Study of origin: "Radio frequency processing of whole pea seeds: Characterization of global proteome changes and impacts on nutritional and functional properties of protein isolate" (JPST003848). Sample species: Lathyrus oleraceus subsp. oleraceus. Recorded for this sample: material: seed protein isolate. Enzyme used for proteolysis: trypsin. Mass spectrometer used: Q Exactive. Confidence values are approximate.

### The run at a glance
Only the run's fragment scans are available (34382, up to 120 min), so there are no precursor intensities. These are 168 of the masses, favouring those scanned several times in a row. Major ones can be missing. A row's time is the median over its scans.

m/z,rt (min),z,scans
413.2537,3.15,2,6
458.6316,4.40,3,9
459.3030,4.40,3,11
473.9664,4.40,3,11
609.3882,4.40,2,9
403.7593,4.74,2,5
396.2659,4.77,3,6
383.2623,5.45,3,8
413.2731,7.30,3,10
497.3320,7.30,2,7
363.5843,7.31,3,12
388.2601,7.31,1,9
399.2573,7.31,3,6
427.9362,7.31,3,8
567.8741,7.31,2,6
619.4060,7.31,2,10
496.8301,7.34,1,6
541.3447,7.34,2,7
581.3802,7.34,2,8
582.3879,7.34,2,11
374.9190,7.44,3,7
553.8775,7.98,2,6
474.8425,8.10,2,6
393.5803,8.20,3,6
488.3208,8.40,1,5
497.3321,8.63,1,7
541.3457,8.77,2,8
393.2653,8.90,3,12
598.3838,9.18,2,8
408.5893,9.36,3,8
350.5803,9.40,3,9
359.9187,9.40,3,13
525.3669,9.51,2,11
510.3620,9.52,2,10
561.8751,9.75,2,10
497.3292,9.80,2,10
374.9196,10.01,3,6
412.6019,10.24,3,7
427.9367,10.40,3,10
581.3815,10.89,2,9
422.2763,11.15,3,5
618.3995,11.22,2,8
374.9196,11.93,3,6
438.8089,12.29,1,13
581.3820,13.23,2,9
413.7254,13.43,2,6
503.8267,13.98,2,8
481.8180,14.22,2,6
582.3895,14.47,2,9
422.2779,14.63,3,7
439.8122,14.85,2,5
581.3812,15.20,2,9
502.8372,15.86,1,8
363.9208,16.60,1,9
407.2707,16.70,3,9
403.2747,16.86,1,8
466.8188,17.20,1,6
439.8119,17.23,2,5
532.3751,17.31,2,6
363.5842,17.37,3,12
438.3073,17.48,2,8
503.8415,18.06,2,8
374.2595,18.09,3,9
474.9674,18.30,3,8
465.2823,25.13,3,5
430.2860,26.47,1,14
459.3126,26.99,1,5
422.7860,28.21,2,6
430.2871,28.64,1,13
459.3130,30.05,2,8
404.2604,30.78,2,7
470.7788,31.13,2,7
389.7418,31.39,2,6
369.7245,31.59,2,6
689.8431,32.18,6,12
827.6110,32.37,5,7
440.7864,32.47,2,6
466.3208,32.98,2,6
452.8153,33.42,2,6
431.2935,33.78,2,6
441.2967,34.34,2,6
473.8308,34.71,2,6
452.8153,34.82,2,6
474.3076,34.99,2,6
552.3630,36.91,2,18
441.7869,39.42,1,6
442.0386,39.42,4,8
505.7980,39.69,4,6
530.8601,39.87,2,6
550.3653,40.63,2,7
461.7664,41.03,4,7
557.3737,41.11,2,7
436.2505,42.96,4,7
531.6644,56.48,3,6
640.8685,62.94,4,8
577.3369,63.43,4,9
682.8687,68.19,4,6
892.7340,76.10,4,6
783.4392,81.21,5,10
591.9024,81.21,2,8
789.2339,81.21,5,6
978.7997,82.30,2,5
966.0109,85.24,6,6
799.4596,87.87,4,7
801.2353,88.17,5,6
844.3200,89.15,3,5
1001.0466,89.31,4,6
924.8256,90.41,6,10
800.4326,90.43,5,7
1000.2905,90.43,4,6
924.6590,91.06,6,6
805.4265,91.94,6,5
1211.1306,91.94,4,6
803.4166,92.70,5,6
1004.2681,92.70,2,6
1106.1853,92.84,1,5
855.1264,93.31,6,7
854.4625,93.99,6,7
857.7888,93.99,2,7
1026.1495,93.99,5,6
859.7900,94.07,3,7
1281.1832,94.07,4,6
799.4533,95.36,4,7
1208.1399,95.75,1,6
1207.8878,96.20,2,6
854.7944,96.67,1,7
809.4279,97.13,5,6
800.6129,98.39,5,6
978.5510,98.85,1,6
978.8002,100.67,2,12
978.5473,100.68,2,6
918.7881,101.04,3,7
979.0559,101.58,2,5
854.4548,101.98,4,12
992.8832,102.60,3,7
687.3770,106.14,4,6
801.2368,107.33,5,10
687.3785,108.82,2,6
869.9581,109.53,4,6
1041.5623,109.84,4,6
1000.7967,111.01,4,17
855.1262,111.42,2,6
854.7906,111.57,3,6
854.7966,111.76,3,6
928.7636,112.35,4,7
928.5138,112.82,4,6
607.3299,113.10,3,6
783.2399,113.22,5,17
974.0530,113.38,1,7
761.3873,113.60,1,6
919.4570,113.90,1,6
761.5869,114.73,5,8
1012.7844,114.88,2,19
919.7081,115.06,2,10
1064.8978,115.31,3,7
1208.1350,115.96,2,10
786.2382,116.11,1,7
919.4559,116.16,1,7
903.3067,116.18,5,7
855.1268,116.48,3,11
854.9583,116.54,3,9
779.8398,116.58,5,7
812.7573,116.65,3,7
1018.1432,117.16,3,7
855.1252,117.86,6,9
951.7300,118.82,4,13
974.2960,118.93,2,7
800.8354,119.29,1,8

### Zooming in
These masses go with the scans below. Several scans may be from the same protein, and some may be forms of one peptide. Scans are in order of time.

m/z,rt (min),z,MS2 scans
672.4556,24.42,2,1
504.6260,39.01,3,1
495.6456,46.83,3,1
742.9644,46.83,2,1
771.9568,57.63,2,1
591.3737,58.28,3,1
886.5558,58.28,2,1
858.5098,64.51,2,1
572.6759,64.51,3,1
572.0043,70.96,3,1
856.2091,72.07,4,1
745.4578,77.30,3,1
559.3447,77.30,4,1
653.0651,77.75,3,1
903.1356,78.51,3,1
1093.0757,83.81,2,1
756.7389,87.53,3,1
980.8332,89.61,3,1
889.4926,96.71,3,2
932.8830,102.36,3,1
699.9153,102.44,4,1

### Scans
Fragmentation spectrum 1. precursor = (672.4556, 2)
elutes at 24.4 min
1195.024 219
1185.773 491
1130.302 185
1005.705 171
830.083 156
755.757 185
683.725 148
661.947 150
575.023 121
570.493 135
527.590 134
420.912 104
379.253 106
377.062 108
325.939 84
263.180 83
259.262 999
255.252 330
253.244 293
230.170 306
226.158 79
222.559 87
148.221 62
Fragment assignments: none made
Putative IDs: unknown

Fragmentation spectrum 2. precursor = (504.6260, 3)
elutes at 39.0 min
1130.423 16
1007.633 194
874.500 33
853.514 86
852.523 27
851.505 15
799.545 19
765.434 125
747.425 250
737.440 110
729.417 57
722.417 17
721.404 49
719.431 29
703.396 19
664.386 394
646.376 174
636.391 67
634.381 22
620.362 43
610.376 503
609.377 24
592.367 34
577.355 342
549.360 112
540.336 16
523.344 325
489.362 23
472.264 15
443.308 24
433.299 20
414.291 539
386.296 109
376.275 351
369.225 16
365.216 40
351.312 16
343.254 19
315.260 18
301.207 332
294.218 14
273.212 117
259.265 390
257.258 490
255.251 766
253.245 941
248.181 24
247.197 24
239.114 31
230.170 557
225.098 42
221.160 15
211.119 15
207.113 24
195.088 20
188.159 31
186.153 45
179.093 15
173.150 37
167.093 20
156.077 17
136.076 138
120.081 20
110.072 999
Fragment assignments:
376.28	y1
523.34	y2
610.38	y3
301.21	b1
414.29	b2
577.36	b3
664.39	b4
765.43	b5
592.37	y3-H2O
729.42	y4-H2O
365.22	y4-H2O++
646.38	b4-H2O
273.21	a1
386.30	a2
549.36	a3
636.39	a4
737.44	a5
211.12	int TH-CO
225.10	int HS
239.11	int TH
110.07	H immonium
120.08	F immonium
136.08	Y immonium
230.17	whole tag
Putative IDs: {"(+229.16)-ALYSTHSFK(+229.16)": "very strong"}

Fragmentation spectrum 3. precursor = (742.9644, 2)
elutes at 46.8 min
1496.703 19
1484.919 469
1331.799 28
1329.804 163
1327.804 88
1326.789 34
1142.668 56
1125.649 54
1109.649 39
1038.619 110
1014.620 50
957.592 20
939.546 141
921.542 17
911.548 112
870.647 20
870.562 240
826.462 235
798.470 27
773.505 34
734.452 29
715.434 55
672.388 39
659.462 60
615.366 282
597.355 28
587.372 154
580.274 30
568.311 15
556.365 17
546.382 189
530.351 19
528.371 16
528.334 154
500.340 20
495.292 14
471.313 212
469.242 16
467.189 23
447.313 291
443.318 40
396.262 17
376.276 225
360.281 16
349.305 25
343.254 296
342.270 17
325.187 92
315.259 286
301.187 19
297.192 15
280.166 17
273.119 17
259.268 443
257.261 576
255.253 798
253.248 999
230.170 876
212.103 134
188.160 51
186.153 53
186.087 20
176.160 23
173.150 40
Fragment assignments:
376.28	y1
447.31	y2
546.38	y3
659.46	y4
773.51	y5
870.56	y6
957.59	y7
1014.62	y8
1142.67	y9
343.25	b1
471.31	b2
528.33	b3
615.37	b4
826.46	b6
939.55	b7
1038.62	b8
1109.65	b9
528.37	y3-H2O
1125.65	y9-NH3
597.36	b4-H2O
921.54	b7-H2O
315.26	a1
443.32	a2
500.34	a3
587.37	a4
798.47	a6
911.55	a7
734.45	precursor-NH3++
1484.92	precursor
273.12	int QGS
325.19	int PNI
495.29	int PNIVA
230.17	whole tag
Putative IDs: {"(+229.16)-IQGSPNIVAK(+229.16)": "very strong"}

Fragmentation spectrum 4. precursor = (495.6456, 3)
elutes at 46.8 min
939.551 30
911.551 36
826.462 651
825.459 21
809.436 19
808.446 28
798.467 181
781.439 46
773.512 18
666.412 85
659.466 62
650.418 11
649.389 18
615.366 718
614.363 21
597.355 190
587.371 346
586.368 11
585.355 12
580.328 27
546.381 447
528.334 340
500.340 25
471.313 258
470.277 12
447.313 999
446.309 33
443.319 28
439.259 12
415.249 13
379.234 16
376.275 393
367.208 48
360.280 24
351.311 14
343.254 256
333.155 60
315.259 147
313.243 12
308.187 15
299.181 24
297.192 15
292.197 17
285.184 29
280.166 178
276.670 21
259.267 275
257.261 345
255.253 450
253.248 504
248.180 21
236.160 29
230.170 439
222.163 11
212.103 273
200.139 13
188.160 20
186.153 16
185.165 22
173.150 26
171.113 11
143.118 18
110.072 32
The same neutral mass as scan 3, at another charge and at about the same time. Shared peaks include scan 3's b4, b6, b7, y1, y2, y3, y4 and y5.
Fragment assignments:
376.28	y1
447.31	y2
546.38	y3
659.47	y4
773.51	y5
343.25	b1
471.31	b2
528.33	b3
615.37	b4
826.46	b6
939.55	b7
597.36	b4-H2O
808.45	b6-H2O
809.44	b6-NH3
315.26	a1
443.32	a2
500.34	a3
587.37	a4
798.47	a6
911.55	a7
143.12	int VA-CO
171.11	int VA
212.10	int PN
230.17	whole tag
Putative IDs: {"(+229.16)-IQGSPNIVAK(+229.16)": "very strong"}

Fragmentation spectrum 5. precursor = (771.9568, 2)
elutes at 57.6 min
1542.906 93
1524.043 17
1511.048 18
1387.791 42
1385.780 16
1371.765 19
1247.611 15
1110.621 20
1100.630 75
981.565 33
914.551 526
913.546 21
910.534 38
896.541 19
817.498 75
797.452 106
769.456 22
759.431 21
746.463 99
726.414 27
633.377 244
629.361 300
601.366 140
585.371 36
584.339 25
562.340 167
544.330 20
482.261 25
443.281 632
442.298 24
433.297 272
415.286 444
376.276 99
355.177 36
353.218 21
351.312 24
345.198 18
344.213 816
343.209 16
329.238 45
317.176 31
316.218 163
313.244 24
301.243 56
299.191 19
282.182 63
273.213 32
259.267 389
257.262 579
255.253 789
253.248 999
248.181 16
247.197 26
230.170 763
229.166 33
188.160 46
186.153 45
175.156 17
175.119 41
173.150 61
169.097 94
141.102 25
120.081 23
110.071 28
Fragment assignments:
376.28	y1
433.30	y2
562.34	y3
633.38	y4
746.46	y5
817.50	y6
914.55	y7
1100.63	y8
344.21	b1
443.28	b2
629.36	b3
726.41	b4
797.45	b5
910.53	b6
981.57	b7
1110.62	b8
544.33	y3-H2O
896.54	y7-H2O
316.22	a1
415.29	a2
601.37	a3
769.46	a5
1542.91	precursor
141.10	int PA-CO
169.10	int PA
282.18	int PAI
353.22	int PAIA
355.18	int WPA
482.26	int PAIAE
230.17	whole tag
Putative IDs: {"(+229.16)-NVWPAIAEGK(+229.16)": "very strong"}

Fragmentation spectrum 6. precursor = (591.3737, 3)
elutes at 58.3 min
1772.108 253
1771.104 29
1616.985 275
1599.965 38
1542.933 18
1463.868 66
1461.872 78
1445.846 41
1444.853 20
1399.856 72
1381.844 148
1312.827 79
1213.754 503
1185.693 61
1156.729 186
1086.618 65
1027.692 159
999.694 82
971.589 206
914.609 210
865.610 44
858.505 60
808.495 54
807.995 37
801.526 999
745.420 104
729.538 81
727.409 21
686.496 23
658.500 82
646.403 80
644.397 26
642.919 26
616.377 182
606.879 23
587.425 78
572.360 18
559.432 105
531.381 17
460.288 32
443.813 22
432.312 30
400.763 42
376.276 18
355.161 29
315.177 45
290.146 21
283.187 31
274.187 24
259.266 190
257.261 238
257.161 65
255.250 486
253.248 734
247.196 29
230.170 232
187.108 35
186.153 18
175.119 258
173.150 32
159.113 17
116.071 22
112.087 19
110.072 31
Fragment assignments:
175.12	y1
274.19	y2
460.29	y4
616.38	y6
745.42	y7
858.51	y8
971.59	y9
1086.62	y10
1185.69	y11
587.43	b1
686.50	b2
801.53	b3
914.61	b4
1027.69	b5
1156.73	b6
1213.75	b7
1312.83	b8
1399.86	b9
257.16	y2-NH3
727.41	y7-H2O
1381.84	b9-H2O
559.43	a1
658.50	a2
999.69	a5
1772.11	precursor
159.11	int VS-CO
187.11	int VS
112.09	R-NH3 immonium
230.17	whole tag
Putative IDs: {"(+229.16)-K(+229.16)VDLLEGVSVVR": "very strong"}

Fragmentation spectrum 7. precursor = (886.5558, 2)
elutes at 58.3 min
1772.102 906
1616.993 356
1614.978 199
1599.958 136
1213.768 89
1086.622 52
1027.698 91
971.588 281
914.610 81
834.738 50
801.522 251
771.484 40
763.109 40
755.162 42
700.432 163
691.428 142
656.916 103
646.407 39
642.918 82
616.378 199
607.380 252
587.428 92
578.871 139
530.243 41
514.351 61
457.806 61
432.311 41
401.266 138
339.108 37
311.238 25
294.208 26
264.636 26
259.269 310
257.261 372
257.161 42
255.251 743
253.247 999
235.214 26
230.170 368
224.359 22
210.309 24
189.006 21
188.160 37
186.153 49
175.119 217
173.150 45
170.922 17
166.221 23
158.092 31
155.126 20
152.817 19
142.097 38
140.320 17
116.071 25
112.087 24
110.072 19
Same neutral mass as scan 6, in a different charge state and at about the same time. Shared peaks include that scan's b3, b4, b5, b7, y1, y6, y9 and y10.
Fragment assignments:
175.12	y1
616.38	y6
971.59	y9
1086.62	y10
587.43	b1
801.52	b3
914.61	b4
1027.70	b5
578.87	b6++
1213.77	b7
607.38	b7++
656.92	b8++
700.43	b9++
158.09	y1-NH3
257.16	y2-NH3
691.43	b9-H2O++
1772.10	precursor
112.09	R-NH3 immonium
230.17	whole tag
Putative IDs: {"(+229.16)-K(+229.16)VDLLEGVSVVR": "very strong"}

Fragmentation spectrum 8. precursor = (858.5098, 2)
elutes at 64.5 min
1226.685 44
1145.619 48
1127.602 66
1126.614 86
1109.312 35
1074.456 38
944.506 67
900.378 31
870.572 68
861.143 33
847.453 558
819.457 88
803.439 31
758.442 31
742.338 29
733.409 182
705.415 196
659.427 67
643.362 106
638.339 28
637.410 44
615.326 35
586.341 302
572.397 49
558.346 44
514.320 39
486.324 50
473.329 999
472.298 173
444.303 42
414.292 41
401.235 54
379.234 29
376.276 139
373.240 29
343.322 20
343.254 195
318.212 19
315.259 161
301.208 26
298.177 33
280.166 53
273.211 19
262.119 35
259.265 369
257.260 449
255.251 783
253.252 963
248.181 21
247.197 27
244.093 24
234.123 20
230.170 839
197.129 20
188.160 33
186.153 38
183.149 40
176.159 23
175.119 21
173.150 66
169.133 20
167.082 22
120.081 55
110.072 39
Fragment assignments:
376.28	y1
473.33	y2
572.40	y3
659.43	y4
343.25	b1
472.30	b2
586.34	b3
733.41	b4
847.45	b5
944.51	b6
1126.61	b8-H2O
1127.60	b8-NH3
315.26	a1
444.30	a2
558.35	a3
705.42	a4
819.46	a5
280.17	int PIS-H2O
298.18	int PIS
120.08	F immonium
230.17	whole tag
Putative IDs: {"(+229.16)-IENFNPISVPK(+229.16)": "very strong"}

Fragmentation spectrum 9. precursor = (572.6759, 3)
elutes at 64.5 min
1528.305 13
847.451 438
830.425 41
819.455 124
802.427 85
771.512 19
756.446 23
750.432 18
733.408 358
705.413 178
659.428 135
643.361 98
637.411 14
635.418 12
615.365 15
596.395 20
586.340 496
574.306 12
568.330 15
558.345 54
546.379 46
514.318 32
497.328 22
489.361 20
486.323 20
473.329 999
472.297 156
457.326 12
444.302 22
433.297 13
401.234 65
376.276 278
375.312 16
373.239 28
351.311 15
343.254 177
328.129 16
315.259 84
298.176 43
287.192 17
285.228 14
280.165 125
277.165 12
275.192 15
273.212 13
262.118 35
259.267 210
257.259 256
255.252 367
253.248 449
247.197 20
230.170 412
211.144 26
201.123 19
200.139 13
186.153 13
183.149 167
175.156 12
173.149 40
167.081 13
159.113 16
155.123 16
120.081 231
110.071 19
The same neutral mass as scan 8, in a different charge state and at about the same time. Recurring here: scan 8's b1, b2, b3, b4, b5, y1, y2 and y4.
Fragment assignments:
376.28	y1
473.33	y2
659.43	y4
343.25	b1
472.30	b2
586.34	b3
733.41	b4
847.45	b5
568.33	b3-H2O
830.43	b5-NH3
315.26	a1
444.30	a2
558.35	a3
705.41	a4
819.46	a5
183.15	int PI-CO
201.12	int IS
211.14	int PI
262.12	int NF
280.17	int PIS-H2O
298.18	int PIS
120.08	F immonium
230.17	whole tag
Putative IDs: {"(+229.16)-IENFNPISVPK(+229.16)": "very strong"}

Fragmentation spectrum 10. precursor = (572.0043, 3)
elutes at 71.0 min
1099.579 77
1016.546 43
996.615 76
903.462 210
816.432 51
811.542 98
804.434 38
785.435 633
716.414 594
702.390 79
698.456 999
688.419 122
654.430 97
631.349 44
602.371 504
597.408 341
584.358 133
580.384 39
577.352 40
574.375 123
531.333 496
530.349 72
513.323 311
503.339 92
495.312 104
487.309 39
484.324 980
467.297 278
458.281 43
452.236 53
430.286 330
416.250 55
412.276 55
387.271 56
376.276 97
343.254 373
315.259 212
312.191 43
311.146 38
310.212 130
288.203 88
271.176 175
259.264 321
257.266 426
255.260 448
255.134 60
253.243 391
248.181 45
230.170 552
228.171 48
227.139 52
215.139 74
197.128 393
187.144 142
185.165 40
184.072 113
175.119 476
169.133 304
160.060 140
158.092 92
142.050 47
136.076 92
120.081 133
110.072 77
Fragment assignments: none made
Putative IDs: unidentified

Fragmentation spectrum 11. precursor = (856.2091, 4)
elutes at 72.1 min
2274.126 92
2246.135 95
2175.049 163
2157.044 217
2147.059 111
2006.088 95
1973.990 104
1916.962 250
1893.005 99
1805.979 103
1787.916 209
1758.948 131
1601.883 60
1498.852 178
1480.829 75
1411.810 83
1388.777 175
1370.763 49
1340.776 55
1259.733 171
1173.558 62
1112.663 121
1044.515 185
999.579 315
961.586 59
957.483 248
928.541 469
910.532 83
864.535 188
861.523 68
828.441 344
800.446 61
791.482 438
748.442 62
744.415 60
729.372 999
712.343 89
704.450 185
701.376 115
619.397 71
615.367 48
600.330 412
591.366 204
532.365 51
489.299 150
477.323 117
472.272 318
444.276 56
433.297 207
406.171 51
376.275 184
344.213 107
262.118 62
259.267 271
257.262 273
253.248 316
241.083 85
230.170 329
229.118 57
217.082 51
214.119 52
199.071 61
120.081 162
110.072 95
Fragment assignments:
376.28	y1
433.30	y2
532.37	y3
619.40	y4
748.44	y5
861.52	y6
864.54	b4
961.59	b5
1340.78	b9
1411.81	b10
1498.85	b11
1758.95	b13
1480.83	b11-H2O
230.17	whole tag
Putative IDs: {"[+229.1629]-K[+229.1629]GGYPPPQGASPYPGLEC[+45.9877]SGIIESVGK[+229.1629]": "strong"}
Likely interfering peptide: (+229.16)-GGQQEVESEEQK(+229.16)EGNSVLSGFNVEFLAHSLNTK(+229.16)/5 at m/z 856.65, with b2 344.21, b3 472.27, y2 477.32, y3 591.37, b4 600.33, y4 704.45, b5 729.37, y5 791.48, b6 828.44, y6 928.54, b7 957.48, y7 999.58, b8 1044.52, y8 1112.66, b9 1173.56, y9 1259.73, y10 1388.78, y12 1601.88, b12 1787.92, y14 1805.98, y15 1893.01, b13 1916.96, b14 1973.99, y16 2006.09, b16 2175.05, b17 2274.13

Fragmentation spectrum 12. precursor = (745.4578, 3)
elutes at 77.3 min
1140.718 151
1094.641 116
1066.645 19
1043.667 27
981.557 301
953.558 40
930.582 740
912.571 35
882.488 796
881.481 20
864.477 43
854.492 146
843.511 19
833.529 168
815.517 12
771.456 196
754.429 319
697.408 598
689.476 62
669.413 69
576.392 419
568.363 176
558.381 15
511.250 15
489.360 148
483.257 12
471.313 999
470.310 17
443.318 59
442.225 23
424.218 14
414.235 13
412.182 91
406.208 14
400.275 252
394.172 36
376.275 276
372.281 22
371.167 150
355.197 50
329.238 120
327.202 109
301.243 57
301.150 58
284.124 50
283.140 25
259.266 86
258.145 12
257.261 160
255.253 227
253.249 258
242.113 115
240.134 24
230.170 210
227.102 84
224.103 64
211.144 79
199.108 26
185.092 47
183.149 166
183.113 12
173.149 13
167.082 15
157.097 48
Fragment assignments:
376.28	y1
489.36	y2
576.39	y3
689.48	y4
833.53	y6
930.58	y7
1043.67	y8
1140.72	y9
953.56	y17++
329.24	b1
400.28	b2
471.31	b3
568.36	b4
697.41	b5
754.43	b6
882.49	b7
981.56	b8
1094.64	b9
558.38	y3-H2O
815.52	y6-H2O
912.57	y7-H2O
864.48	b7-H2O
301.24	a1
372.28	a2
443.32	a3
669.41	a5
854.49	a7
1066.65	a9
157.10	int PS-CO
167.08	int PS-H2O
183.15	int LP-CO
185.09	int PS
199.11	int PE-CO
211.14	int LP
224.10	int PSG-H2O
227.10	int PE
240.13	int AAP
242.11	int PSG
258.15	int SGI
284.12	int PEG
355.20	int IPSG
412.18	int PEGQ
511.25	int PEGQV
230.17	whole tag
Putative IDs: {"(+229.16)-VAAPEGQVLPIPSGISLK(+229.16)": "very strong"}

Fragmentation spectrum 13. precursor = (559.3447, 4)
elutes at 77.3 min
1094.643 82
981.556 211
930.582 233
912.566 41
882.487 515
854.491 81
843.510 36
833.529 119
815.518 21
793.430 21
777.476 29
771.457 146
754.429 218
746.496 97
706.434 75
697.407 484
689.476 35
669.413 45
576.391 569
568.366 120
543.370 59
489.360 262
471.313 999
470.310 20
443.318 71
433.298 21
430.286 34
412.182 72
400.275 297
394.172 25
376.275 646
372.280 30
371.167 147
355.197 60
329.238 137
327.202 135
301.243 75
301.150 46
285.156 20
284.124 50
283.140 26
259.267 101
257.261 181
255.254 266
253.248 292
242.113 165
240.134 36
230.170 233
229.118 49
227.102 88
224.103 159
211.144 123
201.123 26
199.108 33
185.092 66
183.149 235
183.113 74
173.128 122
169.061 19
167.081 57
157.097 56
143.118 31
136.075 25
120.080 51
The same neutral mass as scan 12, at another charge and at about the same time. Shared peaks include that scan's b8, b9, y1, y2, y3, y4, y6 and y7.
Fragment assignments:
376.28	y1
489.36	y2
576.39	y3
689.48	y4
746.50	y5
833.53	y6
930.58	y7
329.24	b1
400.28	b2
471.31	b3
568.37	b4
697.41	b5
754.43	b6
882.49	b7
981.56	b8
1094.64	b9
815.52	y6-H2O
912.57	y7-H2O
301.24	a1
372.28	a2
443.32	a3
669.41	a5
854.49	a7
157.10	int PS-CO
167.08	int PS-H2O
173.13	int IS-CO
183.11	int IS-H2O
183.15	int LP-CO
185.09	int PS
199.11	int PE-CO
201.12	int IS
211.14	int LP
224.10	int PSG-H2O
227.10	int PE
240.13	int AAP
242.11	int PSG
284.12	int PEG
285.16	int GQV
355.20	int IPSG
412.18	int PEGQ
230.17	whole tag
Putative IDs: {"(+229.16)-VAAPEGQVLPIPSGISLK(+229.16)": "very strong"}

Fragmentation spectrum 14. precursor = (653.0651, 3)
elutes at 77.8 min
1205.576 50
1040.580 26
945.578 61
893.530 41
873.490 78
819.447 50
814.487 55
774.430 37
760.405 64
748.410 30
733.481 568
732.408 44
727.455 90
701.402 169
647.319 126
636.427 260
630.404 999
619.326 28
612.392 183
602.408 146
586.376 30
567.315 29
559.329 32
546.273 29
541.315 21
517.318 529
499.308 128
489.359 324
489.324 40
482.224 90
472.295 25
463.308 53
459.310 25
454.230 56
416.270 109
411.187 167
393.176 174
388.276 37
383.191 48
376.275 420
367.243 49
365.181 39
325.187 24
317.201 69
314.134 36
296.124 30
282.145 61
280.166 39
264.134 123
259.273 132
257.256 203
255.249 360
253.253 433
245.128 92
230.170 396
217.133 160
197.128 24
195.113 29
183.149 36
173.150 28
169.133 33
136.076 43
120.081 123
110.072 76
Fragment assignments:
376.28	y1
489.36	y2
636.43	y3
733.48	y4
367.24	y4++
317.20	b1
416.27	b2
517.32	b3
630.40	b4
727.46	b5
1040.58	b8
499.31	b3-H2O
612.39	b4-H2O
893.53	b7-H2O
388.28	a2
489.32	a3
602.41	a4
195.11	int PP
217.13	int PF-CO
245.13	int PF
264.13	int PPS-H2O
282.15	int PPS
296.12	int PSE-H2O
314.13	int PSE
411.19	int PPSE
482.22	int PPSEA
120.08	F immonium
230.17	whole tag
Putative IDs: {"(+229.16)-SVTLPPSEALPFLK(+229.16)": "very strong"}

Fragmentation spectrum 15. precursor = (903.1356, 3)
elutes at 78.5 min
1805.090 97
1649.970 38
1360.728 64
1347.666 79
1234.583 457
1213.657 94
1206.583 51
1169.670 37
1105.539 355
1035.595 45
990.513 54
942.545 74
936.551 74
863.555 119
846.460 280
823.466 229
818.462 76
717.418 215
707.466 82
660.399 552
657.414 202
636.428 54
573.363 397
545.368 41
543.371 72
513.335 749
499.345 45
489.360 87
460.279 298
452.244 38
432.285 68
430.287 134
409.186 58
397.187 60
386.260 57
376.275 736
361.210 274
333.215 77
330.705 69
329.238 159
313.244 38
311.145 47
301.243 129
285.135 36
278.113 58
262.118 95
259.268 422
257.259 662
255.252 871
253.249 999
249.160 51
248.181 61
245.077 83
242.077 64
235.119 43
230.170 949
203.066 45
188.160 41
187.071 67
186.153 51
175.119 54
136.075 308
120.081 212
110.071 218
Fragment assignments:
376.28	y1
513.34	y2
330.71	y3++
823.47	y4
936.55	y5
1213.66	y8
1360.73	y9
361.21	b1
460.28	b2
573.36	b3
660.40	b4
717.42	b5
846.46	b6
990.51	b8
1105.54	b9
1234.58	b10
1347.67	b11
333.22	a1
432.29	a2
545.37	a3
818.46	a6
1206.58	a10
187.07	int GE
203.07	int SD
245.08	int DE
262.12	int FGG
278.11	int GGY
285.14	int FH
110.07	H immonium
120.08	F immonium
136.08	Y immonium
230.17	whole tag
Putative IDs: {"(+229.16)-MVLSGEGSDEIFGGYLYFHK(+229.16)": "very strong"}
Likely interfering peptide: (+229.16)-VTLNIGDGVAFLK(+229.16)/2 at m/z 903.05, with b2 430.29, y2 489.36, b3 543.37, y3 636.43, b4 657.41, y4 707.47, y6 863.56, b7 942.55, b10 1169.67

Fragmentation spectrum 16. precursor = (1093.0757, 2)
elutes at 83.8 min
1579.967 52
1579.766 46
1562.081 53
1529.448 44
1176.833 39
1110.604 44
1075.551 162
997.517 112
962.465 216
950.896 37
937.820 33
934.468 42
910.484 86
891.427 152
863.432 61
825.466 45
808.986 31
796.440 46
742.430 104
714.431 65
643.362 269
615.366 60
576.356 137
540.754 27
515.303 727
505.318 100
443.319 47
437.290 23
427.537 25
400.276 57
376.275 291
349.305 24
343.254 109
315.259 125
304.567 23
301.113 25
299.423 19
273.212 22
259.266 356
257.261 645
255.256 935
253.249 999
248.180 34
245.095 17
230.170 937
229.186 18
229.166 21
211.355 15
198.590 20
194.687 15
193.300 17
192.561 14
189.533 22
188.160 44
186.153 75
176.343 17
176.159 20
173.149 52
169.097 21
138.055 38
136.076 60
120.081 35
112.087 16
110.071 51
Fragment assignments:
376.28	y1
505.32	y2
576.36	y3
796.44	y5
910.48	y7
997.52	y8
1110.60	y9
343.25	b1
400.28	b2
515.30	b3
643.36	b4
742.43	b5
891.43	b6
962.47	b7
1075.55	b8
315.26	a1
615.37	a4
714.43	a5
863.43	a6
934.47	a7
301.11	int GDQ
136.08	Y immonium
230.17	whole tag
Putative IDs: {"[+229.1629]-IGDQVC[+45.9877]ALLSGGGYAEK[+229.1629]": "strong"}

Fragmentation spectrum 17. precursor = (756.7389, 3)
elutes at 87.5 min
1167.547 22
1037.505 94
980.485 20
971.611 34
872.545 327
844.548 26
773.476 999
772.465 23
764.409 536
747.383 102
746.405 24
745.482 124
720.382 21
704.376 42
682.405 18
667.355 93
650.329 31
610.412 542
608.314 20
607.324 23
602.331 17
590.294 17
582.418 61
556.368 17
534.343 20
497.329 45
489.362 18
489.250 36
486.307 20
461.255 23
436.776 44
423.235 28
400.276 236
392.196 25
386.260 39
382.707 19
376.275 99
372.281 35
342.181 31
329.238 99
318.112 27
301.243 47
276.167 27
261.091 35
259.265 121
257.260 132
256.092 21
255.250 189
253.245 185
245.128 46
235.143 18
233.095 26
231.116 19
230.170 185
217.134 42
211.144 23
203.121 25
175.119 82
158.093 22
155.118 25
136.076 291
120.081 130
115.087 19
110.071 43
Fragment assignments:
175.12	y1
276.17	y2
423.24	y3
667.36	y5
764.41	y6
382.71	y6++
980.49	y8
1037.51	y9
329.24	b1
400.28	b2
497.33	b3
610.41	b4
773.48	b5
872.55	b6
971.61	b7
158.09	y1-NH3
650.33	y5-NH3
746.41	y6-H2O
747.38	y6-NH3
301.24	a1
372.28	a2
582.42	a4
745.48	a5
844.55	a6
203.12	int VM-CO
211.14	int PI
217.13	int PF-CO
231.12	int VM
233.10	int ME-CO
245.13	int PF
261.09	int ME
318.11	int MEG
342.18	int PPF
392.20	int PFF
489.25	int PPFF
590.29	int PPFFT
120.08	F immonium
136.08	Y immonium
230.17	whole tag
Putative IDs: {"(+229.16)-VAPIYVVMEGSEPPFFTR": "very strong"}

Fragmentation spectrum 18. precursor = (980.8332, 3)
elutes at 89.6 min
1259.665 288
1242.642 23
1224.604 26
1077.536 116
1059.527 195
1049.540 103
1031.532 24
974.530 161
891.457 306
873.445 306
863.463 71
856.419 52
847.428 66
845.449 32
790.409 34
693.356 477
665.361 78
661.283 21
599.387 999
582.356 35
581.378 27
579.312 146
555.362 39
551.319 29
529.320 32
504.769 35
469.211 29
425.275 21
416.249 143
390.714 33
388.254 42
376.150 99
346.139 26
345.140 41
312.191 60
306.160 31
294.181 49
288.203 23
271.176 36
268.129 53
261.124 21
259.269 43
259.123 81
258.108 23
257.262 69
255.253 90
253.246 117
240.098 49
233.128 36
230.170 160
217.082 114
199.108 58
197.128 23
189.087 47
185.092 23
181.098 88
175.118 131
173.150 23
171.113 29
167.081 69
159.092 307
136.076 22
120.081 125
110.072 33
Fragment assignments:
175.12	y1
288.20	y2
599.39	y5
974.53	y8
1259.67	y11
416.25	b1
579.31	b2
693.36	b3
790.41	b4
891.46	b5
1077.54	b6
1224.60	b7
271.18	y2-NH3
581.38	y5-H2O
582.36	y5-NH3
1242.64	y11-NH3
873.45	b5-H2O
1059.53	b6-H2O
388.25	a1
551.32	a2
665.36	a3
863.46	a5
1049.54	a6
167.08	int PS-H2O
171.11	int PT-CO
181.10	int PT-H2O
185.09	int PS
189.09	int ST
199.11	int PT
217.08	int SE
233.13	int PY-CO
240.10	int EQ-H2O
258.11	int EQ
261.12	int PY
294.18	int PTI-H2O
312.19	int PTI
345.14	int SEQ
376.15	int PYD
425.28	int PTIL
661.28	int PSTPYD
120.08	F immonium
136.08	Y immonium
159.09	W immonium
230.17	whole tag
Putative IDs: {"(+229.16)-WYNPTWFSEQIPSTPYDPTILR": "very strong"}

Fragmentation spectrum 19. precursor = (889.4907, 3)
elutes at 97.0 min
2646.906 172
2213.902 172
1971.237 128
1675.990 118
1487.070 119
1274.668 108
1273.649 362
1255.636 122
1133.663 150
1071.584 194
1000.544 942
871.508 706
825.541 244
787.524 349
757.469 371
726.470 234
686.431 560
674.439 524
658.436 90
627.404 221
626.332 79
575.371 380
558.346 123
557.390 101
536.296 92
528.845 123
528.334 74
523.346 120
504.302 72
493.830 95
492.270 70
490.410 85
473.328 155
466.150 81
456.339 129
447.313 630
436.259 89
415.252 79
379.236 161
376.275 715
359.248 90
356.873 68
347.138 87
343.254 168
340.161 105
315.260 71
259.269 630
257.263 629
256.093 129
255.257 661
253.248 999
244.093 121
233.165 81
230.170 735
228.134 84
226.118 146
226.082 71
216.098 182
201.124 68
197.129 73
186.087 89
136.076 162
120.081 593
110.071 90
Fragment assignments:
376.28	y1
447.31	y2
575.37	y3
674.44	y4
787.52	y5
1133.66	y8
343.25	b1
456.34	b2
557.39	b3
686.43	b4
757.47	b5
871.51	b6
1000.54	b7
1071.58	b8
1273.65	b10
359.25	y1-NH3
558.35	y3-NH3
1255.64	b10-H2O
315.26	a1
658.44	a4
186.09	int AN
216.10	int TN
226.08	int NE-H2O
228.13	int VQ
244.09	int NE
347.14	int TNM
120.08	F immonium
230.17	whole tag
Putative IDs: {"(+229.16)-LLTEANEASDFITNMIVQAK(+229.16)": "very strong"}

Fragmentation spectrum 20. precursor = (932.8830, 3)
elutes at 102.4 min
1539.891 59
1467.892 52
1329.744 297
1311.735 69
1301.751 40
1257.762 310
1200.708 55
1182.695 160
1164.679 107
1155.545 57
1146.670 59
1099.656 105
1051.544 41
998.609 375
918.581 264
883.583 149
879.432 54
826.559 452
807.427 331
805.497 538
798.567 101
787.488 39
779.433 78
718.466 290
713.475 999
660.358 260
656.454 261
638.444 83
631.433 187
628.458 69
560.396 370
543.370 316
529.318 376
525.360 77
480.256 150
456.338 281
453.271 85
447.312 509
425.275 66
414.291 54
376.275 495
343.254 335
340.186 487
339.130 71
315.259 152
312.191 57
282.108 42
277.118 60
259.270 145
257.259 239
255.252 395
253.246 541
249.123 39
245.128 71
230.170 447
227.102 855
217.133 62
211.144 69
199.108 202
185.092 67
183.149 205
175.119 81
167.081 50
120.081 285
Fragment assignments:
376.28	y1
447.31	y2
560.40	y3
631.43	y4
718.47	y5
805.50	y6
918.58	y7
1257.76	y10
1467.89	y12
343.25	b1
456.34	b2
543.37	b3
656.45	b4
713.48	b5
826.56	b6
883.58	b7
998.61	b8
1099.66	b9
1200.71	b10
1329.74	b11
1539.89	b13
787.49	y6-H2O
525.36	b3-H2O
638.44	b4-H2O
1182.70	b10-H2O
1311.74	b11-H2O
315.26	a1
628.46	a4
798.57	a6
1301.75	a11
183.15	int PI-CO
199.11	int EP-CO
211.14	int PI
227.10	int EP
340.19	int EPI
453.27	int IPEI
230.17	whole tag
Putative IDs: {"(+229.16)-IISLGIGDTTEPIPEIISSALAK(+229.16)": "very strong"}

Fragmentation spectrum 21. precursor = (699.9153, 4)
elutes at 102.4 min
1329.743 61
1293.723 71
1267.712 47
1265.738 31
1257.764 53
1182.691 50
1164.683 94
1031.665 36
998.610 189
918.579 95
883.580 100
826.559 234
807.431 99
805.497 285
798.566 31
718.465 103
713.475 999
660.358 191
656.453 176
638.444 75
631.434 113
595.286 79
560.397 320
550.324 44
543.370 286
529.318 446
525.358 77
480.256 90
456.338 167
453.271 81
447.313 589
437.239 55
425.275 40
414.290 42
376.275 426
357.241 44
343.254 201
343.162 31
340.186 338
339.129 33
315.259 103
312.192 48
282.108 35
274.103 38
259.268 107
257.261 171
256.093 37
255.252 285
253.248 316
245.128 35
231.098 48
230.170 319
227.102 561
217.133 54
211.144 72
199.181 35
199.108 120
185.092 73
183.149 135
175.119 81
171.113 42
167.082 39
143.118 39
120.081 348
The same neutral mass as scan 20, in a different charge state and at about the same time. Shared peaks include that scan's y1, y2, y3, y4, y5, y6, y7 and y10.
Fragment assignments:
376.28	y1
447.31	y2
560.40	y3
631.43	y4
718.47	y5
805.50	y6
918.58	y7
1031.67	y8
1257.76	y10
343.25	b1
456.34	b2
543.37	b3
656.45	b4
713.48	b5
826.56	b6
883.58	b7
998.61	b8
1329.74	b11
525.36	b3-H2O
638.44	b4-H2O
1182.69	b10-H2O
315.26	a1
798.57	a6
143.12	int LG-CO
171.11	int LG
183.15	int PI-CO
199.11	int EP-CO
211.14	int PI
227.10	int EP
231.10	int TE
256.09	int GDT-H2O
274.10	int GDT
340.19	int EPI
343.16	int GIGD
437.24	int EPIP
453.27	int IPEI
550.32	int PIPEI
230.17	whole tag
Putative IDs: {"(+229.16)-IISLGIGDTTEPIPEIISSALAK(+229.16)": "very strong"}

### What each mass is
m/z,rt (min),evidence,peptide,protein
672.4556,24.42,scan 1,unlabelled,-
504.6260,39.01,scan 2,(+229.16)-ALYSTHSFK(+229.16),Uncharacterized protein (A0A9D4XI02)
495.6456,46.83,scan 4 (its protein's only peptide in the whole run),(+229.16)-IQGSPNIVAK(+229.16),Nuclear transport factor 2A (A0A9D4VLY8) (rests on one peptide)
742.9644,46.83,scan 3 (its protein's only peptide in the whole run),(+229.16)-IQGSPNIVAK(+229.16),Nuclear transport factor 2A (A0A9D4VLY8) (rests on one peptide)
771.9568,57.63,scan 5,(+229.16)-NVWPAIAEGK(+229.16),Enoyl reductase (ER) domain-containing protein (A0A9D5BR15)
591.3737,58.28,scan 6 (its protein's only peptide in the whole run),(+229.16)-K(+229.16)VDLLEGVSVVR,60S ribosomal protein L9 (A0A9D4Y9Y6) (rests on one peptide)
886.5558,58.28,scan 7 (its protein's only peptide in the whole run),(+229.16)-K(+229.16)VDLLEGVSVVR,60S ribosomal protein L9 (A0A9D4Y9Y6) (rests on one peptide)
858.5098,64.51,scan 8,(+229.16)-IENFNPISVPK(+229.16),Villin-4 (A0A9D5GYM0)
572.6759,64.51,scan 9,(+229.16)-IENFNPISVPK(+229.16),Villin-4 (A0A9D5GYM0)
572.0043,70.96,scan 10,unlabelled,-
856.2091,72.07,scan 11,[+229.1629]-K[+229.1629]GGYPPPQGASPYPGLEC[+45.9877]SGIIESVGK[+229.1629],Enoyl reductase (ER) domain-containing protein (A0A9D5BR15)
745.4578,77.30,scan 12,(+229.16)-VAAPEGQVLPIPSGISLK(+229.16),Enoyl reductase (ER) domain-containing protein (A0A9D5BR15)
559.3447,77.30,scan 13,(+229.16)-VAAPEGQVLPIPSGISLK(+229.16),Enoyl reductase (ER) domain-containing protein (A0A9D5BR15)
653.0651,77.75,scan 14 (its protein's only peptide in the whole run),(+229.16)-SVTLPPSEALPFLK(+229.16),Tic21 (Q09S70) (rests on one peptide)
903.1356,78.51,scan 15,(+229.16)-MVLSGEGSDEIFGGYLYFHK(+229.16),Asparagine synthetase [glutamine-hydrolyzing] (A0A9D5ACB3)
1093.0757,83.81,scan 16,[+229.1629]-IGDQVC[+45.9877]ALLSGGGYAEK[+229.1629],Enoyl reductase (ER) domain-containing protein (A0A9D5BR15)
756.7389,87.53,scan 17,(+229.16)-VAPIYVVMEGSEPPFFTR,Villin-4 (A0A9D5GYM0)
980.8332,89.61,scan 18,(+229.16)-WYNPTWFSEQIPSTPYDPTILR,Asparagine synthetase [glutamine-hydrolyzing] (A0A9D5ACB3)
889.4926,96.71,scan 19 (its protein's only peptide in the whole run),(+229.16)-LLTEANEASDFITNMIVQAK(+229.16),Complex 1 LYR protein domain-containing protein (A0A9D4WCV8) (rests on one peptide)
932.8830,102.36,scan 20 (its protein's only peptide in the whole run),(+229.16)-IISLGIGDTTEPIPEIISSALAK(+229.16),Aminotransferase class I/classII large domain-containing protein (A0A9D4ZXV3) (rests on one peptide)
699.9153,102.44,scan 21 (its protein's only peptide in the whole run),(+229.16)-IISLGIGDTTEPIPEIISSALAK(+229.16),Aminotransferase class I/classII large domain-containing protein (A0A9D4ZXV3) (rests on one peptide)

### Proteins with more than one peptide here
- Scans 5, 11, 12, 13 and 16: 4 peptides of Enoyl reductase (ER) domain-containing protein (KIW84_015518, A0A9D5BR15). These scans cover residues 67-93, 100-134 and 301-310 of its 344 residues.
- Scans 8, 9 and 17: 2 peptides of Villin-4 (KIW84_014048, A0A9D5GYM0). These scans cover residues 26-36 and 697-714 of its 961 residues.
- Scans 15 and 18: 2 peptides of Asparagine synthetase [glutamine-hydrolyzing] (KIW84_052709, A0A9D5ACB3). These scans cover residues 190-211 and 338-357 of its 570 residues.